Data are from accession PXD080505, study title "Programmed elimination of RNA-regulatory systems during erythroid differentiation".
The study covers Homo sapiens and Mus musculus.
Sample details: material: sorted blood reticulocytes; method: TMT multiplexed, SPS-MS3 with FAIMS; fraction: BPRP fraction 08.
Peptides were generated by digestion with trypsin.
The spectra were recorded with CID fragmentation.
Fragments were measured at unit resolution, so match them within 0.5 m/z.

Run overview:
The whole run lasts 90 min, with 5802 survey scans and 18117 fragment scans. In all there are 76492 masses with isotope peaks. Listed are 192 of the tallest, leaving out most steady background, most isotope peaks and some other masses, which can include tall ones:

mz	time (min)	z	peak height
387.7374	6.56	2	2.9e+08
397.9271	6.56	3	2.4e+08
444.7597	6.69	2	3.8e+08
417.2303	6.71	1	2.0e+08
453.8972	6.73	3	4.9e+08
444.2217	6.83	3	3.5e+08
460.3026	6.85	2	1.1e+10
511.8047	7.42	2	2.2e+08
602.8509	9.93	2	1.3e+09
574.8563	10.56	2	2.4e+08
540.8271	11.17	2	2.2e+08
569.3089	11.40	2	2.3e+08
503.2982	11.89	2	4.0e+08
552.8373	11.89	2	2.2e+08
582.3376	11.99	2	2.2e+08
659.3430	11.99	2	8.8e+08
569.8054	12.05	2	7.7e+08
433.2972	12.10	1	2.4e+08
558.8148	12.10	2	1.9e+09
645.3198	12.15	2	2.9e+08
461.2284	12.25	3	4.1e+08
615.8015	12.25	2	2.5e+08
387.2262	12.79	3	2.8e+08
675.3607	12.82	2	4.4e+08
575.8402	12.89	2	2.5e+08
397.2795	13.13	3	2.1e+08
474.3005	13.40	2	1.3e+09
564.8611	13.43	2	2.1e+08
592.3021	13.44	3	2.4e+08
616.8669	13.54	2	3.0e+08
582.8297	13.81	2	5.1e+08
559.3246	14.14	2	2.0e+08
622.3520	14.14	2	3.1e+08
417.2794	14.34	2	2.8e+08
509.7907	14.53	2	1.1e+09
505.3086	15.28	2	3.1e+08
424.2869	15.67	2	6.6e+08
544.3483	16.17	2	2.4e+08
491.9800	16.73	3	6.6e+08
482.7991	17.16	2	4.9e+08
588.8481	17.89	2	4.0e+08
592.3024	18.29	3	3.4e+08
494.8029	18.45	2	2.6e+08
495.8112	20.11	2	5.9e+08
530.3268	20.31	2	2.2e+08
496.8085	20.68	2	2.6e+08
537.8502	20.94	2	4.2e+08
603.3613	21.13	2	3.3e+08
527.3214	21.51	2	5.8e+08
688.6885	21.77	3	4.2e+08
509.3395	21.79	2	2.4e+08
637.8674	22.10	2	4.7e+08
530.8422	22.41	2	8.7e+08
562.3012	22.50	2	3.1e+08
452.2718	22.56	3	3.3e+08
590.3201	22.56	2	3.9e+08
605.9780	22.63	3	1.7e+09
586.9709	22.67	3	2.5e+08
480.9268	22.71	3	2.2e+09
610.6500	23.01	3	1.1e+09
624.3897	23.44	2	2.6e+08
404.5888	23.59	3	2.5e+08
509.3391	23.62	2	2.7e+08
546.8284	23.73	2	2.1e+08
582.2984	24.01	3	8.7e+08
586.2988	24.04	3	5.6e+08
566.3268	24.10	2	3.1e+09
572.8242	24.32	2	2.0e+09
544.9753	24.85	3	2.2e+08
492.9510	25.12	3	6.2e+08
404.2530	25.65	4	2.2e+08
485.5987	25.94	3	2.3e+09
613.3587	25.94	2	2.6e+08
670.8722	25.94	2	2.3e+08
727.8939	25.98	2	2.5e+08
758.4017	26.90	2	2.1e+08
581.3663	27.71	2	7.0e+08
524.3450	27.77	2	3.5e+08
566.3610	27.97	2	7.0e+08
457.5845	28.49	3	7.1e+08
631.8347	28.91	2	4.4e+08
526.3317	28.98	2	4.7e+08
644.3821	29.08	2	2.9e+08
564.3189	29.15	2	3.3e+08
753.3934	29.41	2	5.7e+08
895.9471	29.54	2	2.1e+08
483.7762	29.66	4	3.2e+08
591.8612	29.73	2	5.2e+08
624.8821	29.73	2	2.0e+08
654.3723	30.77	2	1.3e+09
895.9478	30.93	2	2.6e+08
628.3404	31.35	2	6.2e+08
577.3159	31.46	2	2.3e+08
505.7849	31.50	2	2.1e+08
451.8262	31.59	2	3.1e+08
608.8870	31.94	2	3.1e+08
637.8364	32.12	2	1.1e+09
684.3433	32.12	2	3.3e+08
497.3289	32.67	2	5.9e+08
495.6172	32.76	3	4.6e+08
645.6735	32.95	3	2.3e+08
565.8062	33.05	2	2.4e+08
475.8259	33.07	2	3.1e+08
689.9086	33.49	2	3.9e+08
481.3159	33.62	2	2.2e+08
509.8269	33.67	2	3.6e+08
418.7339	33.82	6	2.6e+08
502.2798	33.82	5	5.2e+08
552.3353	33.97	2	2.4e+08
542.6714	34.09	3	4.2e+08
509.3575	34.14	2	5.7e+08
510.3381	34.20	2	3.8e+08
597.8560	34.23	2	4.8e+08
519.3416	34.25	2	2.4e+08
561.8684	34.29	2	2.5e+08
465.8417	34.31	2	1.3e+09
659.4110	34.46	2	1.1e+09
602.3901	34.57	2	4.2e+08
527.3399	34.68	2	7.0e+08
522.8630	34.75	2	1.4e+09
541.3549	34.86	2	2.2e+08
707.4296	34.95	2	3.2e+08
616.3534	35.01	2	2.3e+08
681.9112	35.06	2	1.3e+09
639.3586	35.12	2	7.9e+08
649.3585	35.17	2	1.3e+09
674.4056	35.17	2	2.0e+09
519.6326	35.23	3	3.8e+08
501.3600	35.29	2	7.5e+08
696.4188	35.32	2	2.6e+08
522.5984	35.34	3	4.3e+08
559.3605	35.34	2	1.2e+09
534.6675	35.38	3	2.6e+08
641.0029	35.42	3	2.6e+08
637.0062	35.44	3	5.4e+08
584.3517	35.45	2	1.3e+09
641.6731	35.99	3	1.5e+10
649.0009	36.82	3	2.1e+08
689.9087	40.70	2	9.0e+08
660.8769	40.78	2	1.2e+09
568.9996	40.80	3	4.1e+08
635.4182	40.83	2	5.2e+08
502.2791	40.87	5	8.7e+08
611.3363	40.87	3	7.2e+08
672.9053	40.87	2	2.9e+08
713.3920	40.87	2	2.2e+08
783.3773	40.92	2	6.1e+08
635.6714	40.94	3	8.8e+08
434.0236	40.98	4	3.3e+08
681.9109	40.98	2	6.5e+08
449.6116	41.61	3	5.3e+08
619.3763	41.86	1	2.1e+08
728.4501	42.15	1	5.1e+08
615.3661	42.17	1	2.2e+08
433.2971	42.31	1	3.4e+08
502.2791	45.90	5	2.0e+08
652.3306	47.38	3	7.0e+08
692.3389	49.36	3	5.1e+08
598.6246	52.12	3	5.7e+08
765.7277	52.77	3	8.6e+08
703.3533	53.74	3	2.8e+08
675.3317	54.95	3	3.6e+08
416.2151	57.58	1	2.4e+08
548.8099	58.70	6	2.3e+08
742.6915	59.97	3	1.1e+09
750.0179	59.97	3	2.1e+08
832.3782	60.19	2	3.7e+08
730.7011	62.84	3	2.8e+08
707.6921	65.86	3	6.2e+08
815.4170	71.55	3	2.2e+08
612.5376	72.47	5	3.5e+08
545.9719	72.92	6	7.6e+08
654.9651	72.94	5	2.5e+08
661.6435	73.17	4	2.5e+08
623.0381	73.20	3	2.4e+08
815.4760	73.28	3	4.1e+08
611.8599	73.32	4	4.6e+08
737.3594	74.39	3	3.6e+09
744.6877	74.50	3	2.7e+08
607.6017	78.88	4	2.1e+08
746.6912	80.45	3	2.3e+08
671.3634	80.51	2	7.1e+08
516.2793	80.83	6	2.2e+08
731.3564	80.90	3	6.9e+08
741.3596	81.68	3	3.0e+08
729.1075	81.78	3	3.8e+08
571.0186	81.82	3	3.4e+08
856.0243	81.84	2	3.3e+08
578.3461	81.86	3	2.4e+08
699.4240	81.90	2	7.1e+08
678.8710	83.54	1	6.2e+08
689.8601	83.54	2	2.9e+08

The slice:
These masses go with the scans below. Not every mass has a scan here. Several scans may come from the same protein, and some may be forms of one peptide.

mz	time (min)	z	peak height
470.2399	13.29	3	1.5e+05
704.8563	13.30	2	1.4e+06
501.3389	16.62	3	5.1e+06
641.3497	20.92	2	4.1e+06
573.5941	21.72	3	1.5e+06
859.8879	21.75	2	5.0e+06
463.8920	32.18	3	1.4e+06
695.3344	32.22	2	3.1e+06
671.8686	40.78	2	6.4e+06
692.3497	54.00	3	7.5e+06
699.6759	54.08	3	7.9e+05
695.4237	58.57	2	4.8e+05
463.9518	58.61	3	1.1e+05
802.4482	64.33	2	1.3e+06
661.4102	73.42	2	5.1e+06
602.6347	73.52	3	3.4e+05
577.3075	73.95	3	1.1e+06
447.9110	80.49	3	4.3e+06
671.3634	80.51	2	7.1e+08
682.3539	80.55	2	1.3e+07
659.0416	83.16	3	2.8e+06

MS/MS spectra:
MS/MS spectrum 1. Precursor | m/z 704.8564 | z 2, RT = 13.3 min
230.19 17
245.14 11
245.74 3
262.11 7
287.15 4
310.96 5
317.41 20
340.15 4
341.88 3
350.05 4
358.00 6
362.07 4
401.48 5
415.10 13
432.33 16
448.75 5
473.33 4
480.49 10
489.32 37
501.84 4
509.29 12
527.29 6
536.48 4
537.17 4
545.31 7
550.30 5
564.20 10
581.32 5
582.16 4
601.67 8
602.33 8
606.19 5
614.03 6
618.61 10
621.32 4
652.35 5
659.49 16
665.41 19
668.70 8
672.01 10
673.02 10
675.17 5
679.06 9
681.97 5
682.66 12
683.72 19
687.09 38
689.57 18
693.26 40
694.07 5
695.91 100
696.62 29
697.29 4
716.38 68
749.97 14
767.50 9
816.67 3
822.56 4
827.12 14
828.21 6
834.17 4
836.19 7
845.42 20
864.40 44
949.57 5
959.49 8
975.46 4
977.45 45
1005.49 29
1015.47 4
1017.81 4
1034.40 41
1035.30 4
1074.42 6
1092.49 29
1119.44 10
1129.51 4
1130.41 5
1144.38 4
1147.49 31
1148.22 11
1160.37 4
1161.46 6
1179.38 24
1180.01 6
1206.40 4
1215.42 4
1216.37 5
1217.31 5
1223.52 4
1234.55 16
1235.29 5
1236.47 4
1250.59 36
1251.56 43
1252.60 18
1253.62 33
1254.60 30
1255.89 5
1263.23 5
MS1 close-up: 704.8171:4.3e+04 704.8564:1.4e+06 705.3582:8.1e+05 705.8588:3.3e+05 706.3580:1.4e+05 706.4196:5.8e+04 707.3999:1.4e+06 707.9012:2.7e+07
Labelled peaks: y2-17 245.14, y2 262.11, y4 432.33, y5-18 527.29, y5 545.31, b3 564.20, y6 659.49, b4-18 675.17, b4 693.26, b4+i 694.07, p-18^2 695.91, y7 716.38, y8 845.42, b6 864.40, b7-18 959.49, b7 977.45, y9 1005.49, b8 1034.40, b8+i 1035.30, y10-18 1074.42, y10 1092.49, b9-18 1129.51, b9 1147.49, b10 1234.55
Proposed peptide: [+229.1629]-SSC[+57.0215]EGNLGISR, 0.99

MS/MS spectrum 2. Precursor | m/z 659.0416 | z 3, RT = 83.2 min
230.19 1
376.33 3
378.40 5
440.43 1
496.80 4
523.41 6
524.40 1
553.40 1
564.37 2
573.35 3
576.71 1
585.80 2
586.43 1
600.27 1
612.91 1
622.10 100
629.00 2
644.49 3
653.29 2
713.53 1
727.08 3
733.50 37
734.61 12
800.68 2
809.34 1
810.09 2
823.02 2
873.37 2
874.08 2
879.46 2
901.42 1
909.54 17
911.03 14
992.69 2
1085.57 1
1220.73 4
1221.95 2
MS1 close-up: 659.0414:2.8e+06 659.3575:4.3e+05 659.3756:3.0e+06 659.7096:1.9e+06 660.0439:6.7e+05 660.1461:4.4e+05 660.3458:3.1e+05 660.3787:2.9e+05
Labelled peaks: y1 376.33, b6^2 496.80, y2 523.41, y2+i 524.40, b8^2 622.10, b10^2 727.08, y4 733.50, y4+i 734.61, b5 879.46
Proposed peptide: [+229.1629]-TFC[+57.0215]QLILDPIFK[+229.1629] plus a sodium ion in place of a proton (+21.982 Da), site not determined, 0.90

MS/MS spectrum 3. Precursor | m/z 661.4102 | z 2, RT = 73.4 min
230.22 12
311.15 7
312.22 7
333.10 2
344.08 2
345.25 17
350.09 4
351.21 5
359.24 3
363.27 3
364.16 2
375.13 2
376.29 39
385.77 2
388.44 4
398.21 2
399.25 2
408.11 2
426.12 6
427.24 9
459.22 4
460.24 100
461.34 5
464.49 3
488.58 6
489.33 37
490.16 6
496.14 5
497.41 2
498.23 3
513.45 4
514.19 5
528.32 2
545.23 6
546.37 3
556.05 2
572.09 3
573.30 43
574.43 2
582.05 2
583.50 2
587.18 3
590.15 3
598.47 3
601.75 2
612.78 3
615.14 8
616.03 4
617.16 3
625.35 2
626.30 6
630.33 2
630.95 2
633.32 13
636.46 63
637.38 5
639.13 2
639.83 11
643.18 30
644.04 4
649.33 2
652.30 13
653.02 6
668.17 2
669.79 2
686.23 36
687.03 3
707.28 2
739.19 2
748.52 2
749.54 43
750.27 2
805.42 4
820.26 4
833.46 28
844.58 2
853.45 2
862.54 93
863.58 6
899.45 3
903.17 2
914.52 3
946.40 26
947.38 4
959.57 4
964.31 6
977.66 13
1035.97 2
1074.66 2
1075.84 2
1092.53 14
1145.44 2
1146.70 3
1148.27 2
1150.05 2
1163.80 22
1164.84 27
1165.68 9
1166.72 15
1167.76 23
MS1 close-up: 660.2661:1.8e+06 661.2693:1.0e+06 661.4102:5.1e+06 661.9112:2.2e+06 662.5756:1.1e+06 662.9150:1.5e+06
Labelled peaks: b1 345.25, y1-17 359.24, y1 376.29, b2 460.24, b2+i 461.34, y2 489.33, y2+i 490.16, a3 545.23, b3 573.30, b3+i 574.43, y3 636.46, y3+i 637.38, p-18^2 652.30, y4 749.54, a5 805.42, b5 833.46, y5-18 844.58, y5 862.54, y5+i 863.58, b6 946.40, b6+i 947.38, y6-18 959.57, y6 977.66
Proposed peptide: [+229.1629]-DDLLFLK[+229.1629], 0.99

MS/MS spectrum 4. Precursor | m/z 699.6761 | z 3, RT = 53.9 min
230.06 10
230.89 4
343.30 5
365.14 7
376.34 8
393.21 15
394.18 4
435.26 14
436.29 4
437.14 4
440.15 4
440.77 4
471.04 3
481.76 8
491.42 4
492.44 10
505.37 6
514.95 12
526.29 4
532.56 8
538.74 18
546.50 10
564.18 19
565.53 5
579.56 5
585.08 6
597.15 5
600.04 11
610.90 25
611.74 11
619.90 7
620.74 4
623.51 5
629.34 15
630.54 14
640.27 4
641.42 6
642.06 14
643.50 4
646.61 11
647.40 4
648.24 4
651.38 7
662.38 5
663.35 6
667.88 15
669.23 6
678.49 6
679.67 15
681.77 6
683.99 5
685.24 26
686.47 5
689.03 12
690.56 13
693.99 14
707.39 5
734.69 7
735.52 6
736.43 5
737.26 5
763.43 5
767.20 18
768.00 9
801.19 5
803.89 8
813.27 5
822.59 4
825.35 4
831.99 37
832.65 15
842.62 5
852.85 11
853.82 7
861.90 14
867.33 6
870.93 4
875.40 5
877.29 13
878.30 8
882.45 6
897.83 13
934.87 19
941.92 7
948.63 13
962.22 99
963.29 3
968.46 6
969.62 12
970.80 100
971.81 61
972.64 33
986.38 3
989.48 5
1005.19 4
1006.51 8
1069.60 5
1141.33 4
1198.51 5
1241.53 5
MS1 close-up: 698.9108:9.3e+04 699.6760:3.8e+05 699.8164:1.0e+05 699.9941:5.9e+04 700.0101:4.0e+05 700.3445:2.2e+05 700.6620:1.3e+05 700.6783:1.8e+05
Labelled peaks: a1 365.14, b1 393.21, b1+i 394.18, y3 435.26, y3+i 436.29, b2 492.44, y8^2 514.95, y4 564.18, b8^2 600.04, b3 629.34, p-18^3 693.99, b11^2 767.20, b12^2 831.99, y14^2 852.85, b13^2 897.83, b14^2 962.22, b7 1069.60, b8 1198.51
Proposed peptide: [+229.1629]-YVHPLTEEAIEEMER with a sodium ion in place of a proton (+21.982 Da) (unlocalised), 0.90

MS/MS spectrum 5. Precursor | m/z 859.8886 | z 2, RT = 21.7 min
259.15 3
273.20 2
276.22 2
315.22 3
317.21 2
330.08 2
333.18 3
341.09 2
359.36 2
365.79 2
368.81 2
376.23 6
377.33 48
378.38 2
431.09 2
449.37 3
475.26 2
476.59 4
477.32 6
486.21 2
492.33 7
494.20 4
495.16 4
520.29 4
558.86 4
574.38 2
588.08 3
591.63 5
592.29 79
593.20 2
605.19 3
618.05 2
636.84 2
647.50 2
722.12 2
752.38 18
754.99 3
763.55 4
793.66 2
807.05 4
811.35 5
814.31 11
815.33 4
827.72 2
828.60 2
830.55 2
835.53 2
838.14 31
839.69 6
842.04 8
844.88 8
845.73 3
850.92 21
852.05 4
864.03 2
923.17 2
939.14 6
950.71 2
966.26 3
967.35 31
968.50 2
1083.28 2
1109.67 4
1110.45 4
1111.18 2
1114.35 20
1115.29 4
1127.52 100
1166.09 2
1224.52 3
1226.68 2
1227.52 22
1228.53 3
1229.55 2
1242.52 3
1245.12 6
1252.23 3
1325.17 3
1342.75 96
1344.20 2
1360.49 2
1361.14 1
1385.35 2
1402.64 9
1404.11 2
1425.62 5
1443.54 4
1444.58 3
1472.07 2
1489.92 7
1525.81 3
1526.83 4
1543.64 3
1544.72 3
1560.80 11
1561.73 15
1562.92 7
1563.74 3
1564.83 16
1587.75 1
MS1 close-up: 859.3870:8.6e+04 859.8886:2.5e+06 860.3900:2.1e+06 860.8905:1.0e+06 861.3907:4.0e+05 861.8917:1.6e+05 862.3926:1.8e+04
Labelled peaks: y2-17 259.15, y2 276.22, b1 317.21, y3 377.33, y3+i 378.38, a2 449.37, b2 477.32, y4 492.33, b3 592.29, b3+i 593.20, y5 605.19, b4 or y6 752.38, a5 811.35, p-18^2 850.92, y8 or b6 967.35, y9-18 1109.67, y9-17 1110.45, b7 1114.35, b7+i 1115.29, y9 1127.52, y10-18 1224.52, b8 1227.52, b8+i 1228.53, y10 1242.52, b9 1342.75, y11 1402.64, b10-18 1425.62, b10 1443.54, b10+i 1444.58, b11-18 1526.83
Proposed peptide: [+229.1629]-SC[+57.0215]DC[+57.0215]SQFLDTTR, 0.99

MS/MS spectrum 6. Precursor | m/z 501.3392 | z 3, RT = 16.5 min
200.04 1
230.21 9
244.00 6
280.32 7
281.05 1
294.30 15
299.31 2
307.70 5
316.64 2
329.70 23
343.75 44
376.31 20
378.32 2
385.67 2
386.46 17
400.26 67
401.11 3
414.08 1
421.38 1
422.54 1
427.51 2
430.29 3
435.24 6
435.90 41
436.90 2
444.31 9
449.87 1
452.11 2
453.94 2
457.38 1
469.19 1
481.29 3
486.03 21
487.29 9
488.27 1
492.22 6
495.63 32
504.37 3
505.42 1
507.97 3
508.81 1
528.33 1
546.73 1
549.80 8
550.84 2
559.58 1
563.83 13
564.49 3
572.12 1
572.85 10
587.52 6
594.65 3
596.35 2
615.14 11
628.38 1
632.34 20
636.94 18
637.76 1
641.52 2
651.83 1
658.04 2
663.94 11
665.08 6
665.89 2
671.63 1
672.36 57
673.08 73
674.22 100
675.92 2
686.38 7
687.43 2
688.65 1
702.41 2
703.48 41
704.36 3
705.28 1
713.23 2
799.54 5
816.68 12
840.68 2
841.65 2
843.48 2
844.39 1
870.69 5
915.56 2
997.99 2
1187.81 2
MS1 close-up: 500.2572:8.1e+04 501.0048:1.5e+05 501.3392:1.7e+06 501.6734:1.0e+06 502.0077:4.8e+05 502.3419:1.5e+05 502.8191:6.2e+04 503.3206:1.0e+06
Labelled peaks: b1^2 294.30, b2^2 343.75, y1 376.31, b3^2 400.26, b4^2 435.90, y2-17 487.29, y2-17+i 488.27, p-18^3 495.63, y2 504.37, y2+i 505.42, b6^2 563.83, b1 587.52, y3 632.34, y4 703.48, y4+i 704.36, y5 816.68, b4 870.69, y6 915.56
Proposed peptide: [+229.1629]-K[+229.1629]VIAQQK[+229.1629], 0.99

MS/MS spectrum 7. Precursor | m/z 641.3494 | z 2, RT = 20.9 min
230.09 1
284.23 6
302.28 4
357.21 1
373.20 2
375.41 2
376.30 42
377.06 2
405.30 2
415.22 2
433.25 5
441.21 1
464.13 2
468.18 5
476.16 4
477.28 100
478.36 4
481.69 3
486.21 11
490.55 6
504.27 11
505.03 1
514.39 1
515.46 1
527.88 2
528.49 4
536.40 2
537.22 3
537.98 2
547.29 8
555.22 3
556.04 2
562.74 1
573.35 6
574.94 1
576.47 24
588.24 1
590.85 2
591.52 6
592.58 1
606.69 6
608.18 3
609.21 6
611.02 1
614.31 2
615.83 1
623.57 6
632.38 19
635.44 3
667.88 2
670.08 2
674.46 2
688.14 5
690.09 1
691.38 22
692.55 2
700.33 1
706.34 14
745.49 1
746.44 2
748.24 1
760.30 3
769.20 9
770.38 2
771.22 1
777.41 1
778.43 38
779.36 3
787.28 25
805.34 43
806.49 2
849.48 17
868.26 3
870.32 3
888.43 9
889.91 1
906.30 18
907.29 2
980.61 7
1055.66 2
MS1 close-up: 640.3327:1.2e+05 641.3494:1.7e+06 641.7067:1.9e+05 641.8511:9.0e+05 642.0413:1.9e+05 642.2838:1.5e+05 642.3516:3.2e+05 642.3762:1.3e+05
Labelled peaks: b3-18 284.23, b3 302.28, y1 376.30, b4-18 415.22, b4 433.25, y2 477.28, y2+i 478.36, b5-18 486.21, b5 504.27, y8^2 547.29, b6-18 573.35, y3 576.47, p-18^2 632.38, y4 691.38, y4+i 692.55, b7 706.34, y5 778.43, y5+i 779.36, b8-18 787.28, b8 805.34, b8+i 806.49, y6 849.48, b9-18 888.43, b9 906.30, b9+i 907.29, y7 980.61
Proposed peptide: STIMASDVTK[+229.1629], 0.99

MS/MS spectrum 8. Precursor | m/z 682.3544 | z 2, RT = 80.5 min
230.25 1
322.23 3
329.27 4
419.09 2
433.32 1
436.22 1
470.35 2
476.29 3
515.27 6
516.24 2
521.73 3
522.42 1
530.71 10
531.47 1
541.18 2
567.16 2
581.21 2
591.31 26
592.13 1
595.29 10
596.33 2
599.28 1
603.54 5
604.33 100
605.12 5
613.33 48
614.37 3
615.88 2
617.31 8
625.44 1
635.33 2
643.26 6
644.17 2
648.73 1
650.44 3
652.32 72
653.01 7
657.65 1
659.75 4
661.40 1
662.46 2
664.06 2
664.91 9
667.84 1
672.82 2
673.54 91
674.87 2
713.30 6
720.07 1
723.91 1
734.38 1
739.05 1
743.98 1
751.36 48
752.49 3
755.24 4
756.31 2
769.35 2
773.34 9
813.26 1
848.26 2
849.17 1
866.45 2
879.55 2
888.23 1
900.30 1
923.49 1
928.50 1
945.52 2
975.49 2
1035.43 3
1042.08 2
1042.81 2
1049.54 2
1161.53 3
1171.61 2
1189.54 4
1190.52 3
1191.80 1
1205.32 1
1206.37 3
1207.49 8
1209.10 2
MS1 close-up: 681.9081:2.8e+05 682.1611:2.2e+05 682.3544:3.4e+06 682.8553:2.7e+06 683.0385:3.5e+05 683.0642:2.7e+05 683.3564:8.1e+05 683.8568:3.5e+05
Labelled peaks: y2 322.23, b1 329.27, b2 476.29, b3-18 595.29, b3-18+i 596.33, b3 613.33, b3+i 614.37, p-18^2 673.54, y6 751.36, y6+i 752.49, y8 1035.43, a8 1161.53, b8 1189.54, b8+i 1190.52
Proposed peptide: [+229.1629]-VFDAIMNFR with a sodium ion in place of a proton (+21.982 Da); the site is not settled, 0.90

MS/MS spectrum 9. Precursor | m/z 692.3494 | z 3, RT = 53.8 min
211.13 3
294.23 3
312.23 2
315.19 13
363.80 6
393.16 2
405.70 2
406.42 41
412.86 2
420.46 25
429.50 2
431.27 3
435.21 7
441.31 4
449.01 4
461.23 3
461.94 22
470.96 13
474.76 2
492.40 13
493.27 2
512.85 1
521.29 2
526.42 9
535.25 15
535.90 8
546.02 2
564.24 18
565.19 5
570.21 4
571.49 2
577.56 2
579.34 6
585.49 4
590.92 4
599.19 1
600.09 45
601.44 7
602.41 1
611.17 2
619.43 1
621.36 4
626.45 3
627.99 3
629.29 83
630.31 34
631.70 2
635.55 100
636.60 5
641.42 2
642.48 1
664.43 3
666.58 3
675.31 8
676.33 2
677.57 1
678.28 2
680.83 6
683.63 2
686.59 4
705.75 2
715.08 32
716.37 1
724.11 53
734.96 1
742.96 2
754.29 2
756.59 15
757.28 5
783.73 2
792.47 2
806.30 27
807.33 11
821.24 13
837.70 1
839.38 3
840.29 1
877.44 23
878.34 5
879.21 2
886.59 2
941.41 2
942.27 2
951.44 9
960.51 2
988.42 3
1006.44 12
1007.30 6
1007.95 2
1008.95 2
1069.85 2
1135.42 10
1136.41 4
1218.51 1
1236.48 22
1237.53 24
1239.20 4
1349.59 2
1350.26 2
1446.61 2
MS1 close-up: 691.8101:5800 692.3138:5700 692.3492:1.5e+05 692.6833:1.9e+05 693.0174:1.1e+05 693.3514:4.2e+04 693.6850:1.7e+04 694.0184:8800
Relative to scan 4, this peptide measures about 21.98 Da lighter. The peaks in common include that scan's b1, b2, b3, b8^2, y3 and y4. Shifted by that mass, divided by the ion's charge: scan 4's b11^2 to 756.59, b12^2 to 821.24, b13^2 to 886.59, b14^2 to 951.44.
Labelled peaks: b3^2 315.19, b4^2 363.80, b1 393.16, b5^2 420.46, y3 435.21, b6^2 470.96, b2 492.40, b2+i 493.27, b7-18^2 526.42, b7^2 535.25, y4 564.24, y4+i 565.19, b8^2 600.09, b9-18^2 626.45, b3 629.29, b3+i 630.31, b9^2 635.55, y11^2 675.31, y12-18^2 715.08, y12^2 724.11, b11^2 756.59, y13^2 792.47, y6 806.30, y6+i 807.33, b12^2 821.24, b5 839.38, b5+i 840.29, y7 or b13-18^2 877.44, b13^2 886.59, b14^2 951.44, y8-18 988.42, y8 1006.44, y8+i 1007.30, y9 1135.42, y9+i 1136.41, y10 1236.48, y11 1349.59, y12 1446.61
Proposed peptide: [+229.1629]-YVHPLTEEAIEEMER, 0.99

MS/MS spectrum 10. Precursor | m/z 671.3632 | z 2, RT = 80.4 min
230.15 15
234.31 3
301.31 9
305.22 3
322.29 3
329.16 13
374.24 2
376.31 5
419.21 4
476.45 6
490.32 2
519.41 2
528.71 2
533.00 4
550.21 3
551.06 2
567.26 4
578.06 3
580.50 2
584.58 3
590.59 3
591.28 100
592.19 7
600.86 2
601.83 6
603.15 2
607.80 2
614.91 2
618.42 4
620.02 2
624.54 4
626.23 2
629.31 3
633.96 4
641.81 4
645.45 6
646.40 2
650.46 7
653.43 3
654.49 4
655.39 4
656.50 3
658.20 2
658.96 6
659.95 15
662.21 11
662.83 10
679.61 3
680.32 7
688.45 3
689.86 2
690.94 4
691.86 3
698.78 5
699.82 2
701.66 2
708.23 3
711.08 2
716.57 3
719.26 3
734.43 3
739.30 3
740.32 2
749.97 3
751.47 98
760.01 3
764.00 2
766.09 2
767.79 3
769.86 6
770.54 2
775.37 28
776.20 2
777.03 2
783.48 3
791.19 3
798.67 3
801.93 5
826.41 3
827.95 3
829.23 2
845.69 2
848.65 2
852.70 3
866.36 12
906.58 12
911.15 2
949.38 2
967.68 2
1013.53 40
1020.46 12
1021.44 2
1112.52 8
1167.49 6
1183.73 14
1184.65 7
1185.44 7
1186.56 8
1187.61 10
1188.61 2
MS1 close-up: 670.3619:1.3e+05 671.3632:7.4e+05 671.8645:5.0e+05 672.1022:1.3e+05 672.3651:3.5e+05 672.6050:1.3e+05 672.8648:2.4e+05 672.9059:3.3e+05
Relative to scan 8, this peptide measures about 21.98 Da lighter. The peaks in common include scan 8's b1, y2 and y6. Shifted by that mass: that scan's b3 to 591.28, b8 to 1167.49, y8 to 1013.53.
Labelled peaks: a1 301.31, y2 322.29, b1 329.16, y4-17 550.21, y4 567.26, b3 591.28, b3+i 592.19, y5 680.32, y6 751.47, b5 775.37, b5+i 776.20, y7 866.36, b6 906.58, y8 1013.53, b7 1020.46, b7+i 1021.44, b8 1167.49
Proposed peptide: [+229.1629]-VFDAIMNFR, 0.99

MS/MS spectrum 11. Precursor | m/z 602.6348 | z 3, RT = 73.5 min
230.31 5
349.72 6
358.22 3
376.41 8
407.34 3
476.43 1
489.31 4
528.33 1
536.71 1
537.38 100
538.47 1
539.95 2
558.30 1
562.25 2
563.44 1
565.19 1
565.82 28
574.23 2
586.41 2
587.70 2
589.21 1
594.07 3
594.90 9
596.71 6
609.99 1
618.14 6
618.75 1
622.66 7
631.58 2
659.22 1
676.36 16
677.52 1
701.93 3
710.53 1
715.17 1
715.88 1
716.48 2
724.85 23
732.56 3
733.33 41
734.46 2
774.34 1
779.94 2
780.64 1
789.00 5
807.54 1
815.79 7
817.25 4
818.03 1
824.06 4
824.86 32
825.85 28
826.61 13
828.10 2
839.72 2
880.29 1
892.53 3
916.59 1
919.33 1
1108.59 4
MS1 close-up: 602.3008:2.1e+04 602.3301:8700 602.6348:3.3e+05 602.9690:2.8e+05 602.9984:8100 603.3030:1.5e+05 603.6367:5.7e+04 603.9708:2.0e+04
Labelled peaks: y1 376.41, y4^2 407.34, b2 489.31, y6^2 537.38, y2 562.25, b7^2 565.82, y7^2 594.90, p-18^3 596.71, y3 676.36, y3+i 677.52, y9^2 724.85, b4 733.33, b4+i 734.46
Proposed peptide: [+229.1629]-QMEDFLDNWK[+229.1629] + a sodium ion in place of a proton (+21.982 Da) (site open), 0.90

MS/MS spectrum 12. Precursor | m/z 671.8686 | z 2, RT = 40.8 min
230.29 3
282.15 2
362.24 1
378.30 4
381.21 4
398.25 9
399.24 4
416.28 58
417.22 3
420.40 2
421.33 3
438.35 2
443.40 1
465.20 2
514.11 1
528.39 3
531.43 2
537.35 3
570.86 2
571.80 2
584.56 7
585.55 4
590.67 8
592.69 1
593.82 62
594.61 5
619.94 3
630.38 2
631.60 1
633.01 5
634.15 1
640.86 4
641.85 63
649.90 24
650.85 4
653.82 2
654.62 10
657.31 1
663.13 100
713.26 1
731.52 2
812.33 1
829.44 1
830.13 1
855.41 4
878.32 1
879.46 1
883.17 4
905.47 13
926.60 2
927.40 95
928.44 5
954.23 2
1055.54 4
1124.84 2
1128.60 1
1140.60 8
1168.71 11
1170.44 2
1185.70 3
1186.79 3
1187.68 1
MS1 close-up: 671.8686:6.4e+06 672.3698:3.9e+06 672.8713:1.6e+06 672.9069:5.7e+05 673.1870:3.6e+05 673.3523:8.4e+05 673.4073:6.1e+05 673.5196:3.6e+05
Labelled peaks: none
Proposed peptide: none found

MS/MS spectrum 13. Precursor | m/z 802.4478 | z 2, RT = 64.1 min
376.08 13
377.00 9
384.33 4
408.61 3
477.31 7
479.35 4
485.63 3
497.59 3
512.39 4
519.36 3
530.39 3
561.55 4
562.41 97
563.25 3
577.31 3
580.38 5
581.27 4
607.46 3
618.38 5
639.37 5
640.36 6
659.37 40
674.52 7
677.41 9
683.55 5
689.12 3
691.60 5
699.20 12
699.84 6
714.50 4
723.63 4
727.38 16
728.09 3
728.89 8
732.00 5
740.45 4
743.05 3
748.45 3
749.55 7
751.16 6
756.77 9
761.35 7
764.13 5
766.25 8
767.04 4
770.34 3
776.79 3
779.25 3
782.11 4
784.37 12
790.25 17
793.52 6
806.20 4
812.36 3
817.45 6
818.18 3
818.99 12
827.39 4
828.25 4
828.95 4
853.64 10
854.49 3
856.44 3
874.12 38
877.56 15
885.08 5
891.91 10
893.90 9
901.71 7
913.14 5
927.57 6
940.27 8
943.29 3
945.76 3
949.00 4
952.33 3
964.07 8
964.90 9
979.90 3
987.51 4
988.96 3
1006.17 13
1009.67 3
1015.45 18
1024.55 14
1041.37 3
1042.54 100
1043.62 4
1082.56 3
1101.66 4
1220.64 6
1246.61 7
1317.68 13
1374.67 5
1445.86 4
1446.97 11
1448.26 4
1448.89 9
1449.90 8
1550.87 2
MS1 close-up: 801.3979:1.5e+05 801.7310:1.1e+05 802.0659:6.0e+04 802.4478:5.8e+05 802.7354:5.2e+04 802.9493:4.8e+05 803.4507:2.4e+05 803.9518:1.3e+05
Labelled peaks: b2 384.33, y2 or y7^2 562.41, b4 580.38, y9^2 659.37, y3 677.41, b5 727.38, y5 877.56, b7 927.57, y6 1024.55, b8 1042.54, b8+i 1043.62, y8 1220.64, y9 1317.68
Proposed peptide: [+229.1629]-GPPVFAEDWK[+229.1629], 0.99

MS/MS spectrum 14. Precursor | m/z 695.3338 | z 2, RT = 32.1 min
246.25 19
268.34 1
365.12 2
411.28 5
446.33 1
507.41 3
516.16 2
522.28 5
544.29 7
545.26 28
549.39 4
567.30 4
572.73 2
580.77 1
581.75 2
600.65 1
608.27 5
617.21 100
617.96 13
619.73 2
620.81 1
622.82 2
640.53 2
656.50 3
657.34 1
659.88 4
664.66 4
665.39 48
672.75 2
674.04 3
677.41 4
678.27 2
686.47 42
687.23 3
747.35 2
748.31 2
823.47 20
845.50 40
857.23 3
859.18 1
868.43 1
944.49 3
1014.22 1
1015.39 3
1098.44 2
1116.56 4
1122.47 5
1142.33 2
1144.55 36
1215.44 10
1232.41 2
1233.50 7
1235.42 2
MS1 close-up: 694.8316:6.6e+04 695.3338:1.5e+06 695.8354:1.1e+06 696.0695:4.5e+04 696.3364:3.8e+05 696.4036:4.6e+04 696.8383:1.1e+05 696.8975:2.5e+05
Labelled peaks: y2 246.25, b2 544.29, y5 545.26, p-18^2 686.47, b4 845.50, b5 944.49, b6 1015.39, a7 1116.56, b7 1144.55, b8 1215.44
Proposed peptide: [+229.1629]-YEWDVAEAR and a sodium ion in place of a proton (+21.982 Da), position not fixed by the fragments, 0.90

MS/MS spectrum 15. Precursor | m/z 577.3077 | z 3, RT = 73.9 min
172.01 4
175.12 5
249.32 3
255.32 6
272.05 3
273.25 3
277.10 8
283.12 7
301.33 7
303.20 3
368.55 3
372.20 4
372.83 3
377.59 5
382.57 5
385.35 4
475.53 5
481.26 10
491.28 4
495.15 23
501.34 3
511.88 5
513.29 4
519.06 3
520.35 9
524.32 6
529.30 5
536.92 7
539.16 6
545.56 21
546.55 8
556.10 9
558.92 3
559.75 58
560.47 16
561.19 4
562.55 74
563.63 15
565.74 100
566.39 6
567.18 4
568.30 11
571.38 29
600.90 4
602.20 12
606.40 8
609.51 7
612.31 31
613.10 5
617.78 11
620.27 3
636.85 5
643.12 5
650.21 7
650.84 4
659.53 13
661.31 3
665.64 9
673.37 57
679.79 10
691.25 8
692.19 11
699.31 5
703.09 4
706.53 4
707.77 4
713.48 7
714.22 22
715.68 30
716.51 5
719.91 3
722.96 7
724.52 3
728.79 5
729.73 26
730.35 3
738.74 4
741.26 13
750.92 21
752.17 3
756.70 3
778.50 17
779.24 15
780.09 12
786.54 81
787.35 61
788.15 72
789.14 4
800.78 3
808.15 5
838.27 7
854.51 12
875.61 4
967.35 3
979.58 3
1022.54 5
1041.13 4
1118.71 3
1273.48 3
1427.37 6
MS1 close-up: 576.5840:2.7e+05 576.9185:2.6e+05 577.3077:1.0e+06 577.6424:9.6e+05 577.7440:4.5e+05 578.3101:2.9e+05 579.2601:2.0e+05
Labelled peaks: y1 175.12, y2 272.05, b1 301.33, b2 372.20, y3 385.35, a3 491.28, b7^2 or y4-18 495.15, b3-18 501.34, y4 513.29, y8^2 520.35, y9^2 556.10, b8^2 559.75, p-18^3 571.38, b4-18 602.20, y10^2 606.40, y5 612.31, b4 620.27, b10^2 673.37, y11^2 679.79, b5 691.25, y12^2 715.68, b11^2 729.73, y6 741.26, b12^2 778.50, b8 1118.71
Proposed peptide: [+229.1629]-AAFTAFEEVQLPR with a sodium ion in place of a proton (+21.982 Da) (unlocalised), 0.90

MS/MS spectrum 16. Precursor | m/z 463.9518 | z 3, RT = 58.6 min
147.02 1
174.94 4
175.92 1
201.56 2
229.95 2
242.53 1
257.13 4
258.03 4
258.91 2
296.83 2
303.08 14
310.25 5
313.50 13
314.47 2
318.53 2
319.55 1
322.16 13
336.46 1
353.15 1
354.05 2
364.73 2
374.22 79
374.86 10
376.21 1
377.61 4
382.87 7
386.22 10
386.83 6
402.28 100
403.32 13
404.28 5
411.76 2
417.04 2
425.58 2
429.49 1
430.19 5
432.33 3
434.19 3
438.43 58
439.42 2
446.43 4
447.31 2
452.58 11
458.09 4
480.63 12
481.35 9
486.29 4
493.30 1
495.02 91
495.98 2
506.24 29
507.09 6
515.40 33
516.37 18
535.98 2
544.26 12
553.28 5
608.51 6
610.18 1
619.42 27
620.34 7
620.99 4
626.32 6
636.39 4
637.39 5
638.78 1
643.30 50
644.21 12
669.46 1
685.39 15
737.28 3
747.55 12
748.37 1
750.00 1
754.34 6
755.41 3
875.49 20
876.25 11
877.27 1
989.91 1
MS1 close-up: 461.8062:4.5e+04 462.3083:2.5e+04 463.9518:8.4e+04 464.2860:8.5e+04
Labelled peaks: y2 303.08, y5^2 322.16, b4^2 374.22, y6^2 386.22, y3 402.28, y3+i 403.32, b5^2 438.43, p-18^3 458.09, b6^2 495.02, b2 506.24, b2+i 507.09, y4 515.40, b7^2 544.26, b8^2 608.51, b3 619.42, b3+i 620.34, y5 643.30, y5+i 644.21, b4 747.55, b4+i 748.37, b5 875.49
Proposed peptide: [+229.1629]-LYIQQIVQR, 0.99

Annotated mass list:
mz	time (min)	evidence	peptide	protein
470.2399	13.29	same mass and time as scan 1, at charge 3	[+229.1629]-SSC[+57.0215]EGNLGISR	Pask
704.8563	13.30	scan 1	[+229.1629]-SSC[+57.0215]EGNLGISR	Pask
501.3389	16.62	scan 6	[+229.1629]-K[+229.1629]VIAQQK[+229.1629]	Rnf213
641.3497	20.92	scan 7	STIMASDVTK[+229.1629]	Rnf213
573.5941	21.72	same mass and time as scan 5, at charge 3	[+229.1629]-SC[+57.0215]DC[+57.0215]SQFLDTTR	Rnf213
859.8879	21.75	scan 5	[+229.1629]-SC[+57.0215]DC[+57.0215]SQFLDTTR	Rnf213
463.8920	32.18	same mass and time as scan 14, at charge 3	[+229.1629]-YEWDVAEAR + a sodium ion in place of a proton (+21.982 Da) (site open)	Eef2
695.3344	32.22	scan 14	[+229.1629]-YEWDVAEAR with a sodium ion in place of a proton (+21.982 Da) (unlocalised)	Eef2
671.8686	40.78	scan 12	no label	-
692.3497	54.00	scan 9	[+229.1629]-YVHPLTEEAIEEMER	Fech
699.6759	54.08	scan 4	[+229.1629]-YVHPLTEEAIEEMER and a sodium ion in place of a proton (+21.982 Da), position not fixed by the fragments	Fech
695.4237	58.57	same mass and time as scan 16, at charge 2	[+229.1629]-LYIQQIVQR	Rnf213
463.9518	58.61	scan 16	[+229.1629]-LYIQQIVQR	Rnf213
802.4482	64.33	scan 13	[+229.1629]-GPPVFAEDWK[+229.1629]	Pask
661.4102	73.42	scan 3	[+229.1629]-DDLLFLK[+229.1629]	Rnf213
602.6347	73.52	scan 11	[+229.1629]-QMEDFLDNWK[+229.1629] with a sodium ion in place of a proton (+21.982 Da) (unlocalised)	Rnf213
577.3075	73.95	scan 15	[+229.1629]-AAFTAFEEVQLPR with a sodium ion in place of a proton (+21.982 Da); the site is not settled	Ccdc124
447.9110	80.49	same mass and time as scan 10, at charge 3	[+229.1629]-VFDAIMNFR	Eef2
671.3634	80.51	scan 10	[+229.1629]-VFDAIMNFR	Eef2
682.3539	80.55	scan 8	[+229.1629]-VFDAIMNFR + a sodium ion in place of a proton (+21.982 Da) (site open)	Eef2
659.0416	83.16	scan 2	[+229.1629]-TFC[+57.0215]QLILDPIFK[+229.1629] plus a sodium ion in place of a proton (+21.982 Da), site not determined	Eef2

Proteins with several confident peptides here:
- Scans 1 and 13: 2 peptides of PAS domain-containing serine/threonine-protein kinase (Pask, Q8CEE6). These scans cover residues 5-14 and 732-742 of its 1383 residues.
- Scans 2, 8, 10 and 14: 3 peptides of Elongation factor 2 (Eef2, P58252). These scans cover residues 288-308 and 639-647 of its 858 residues.
- Scans 3, 5, 6, 7, 11 and 16: 6 peptides of E3 ubiquitin-protein ligase RNF213 (Rnf213, E9Q555). These scans cover residues 1122-1128, 1641-1650, 2553-2561, 3407-3416, 3468-3479 and 4258-4264 of its 5148 residues.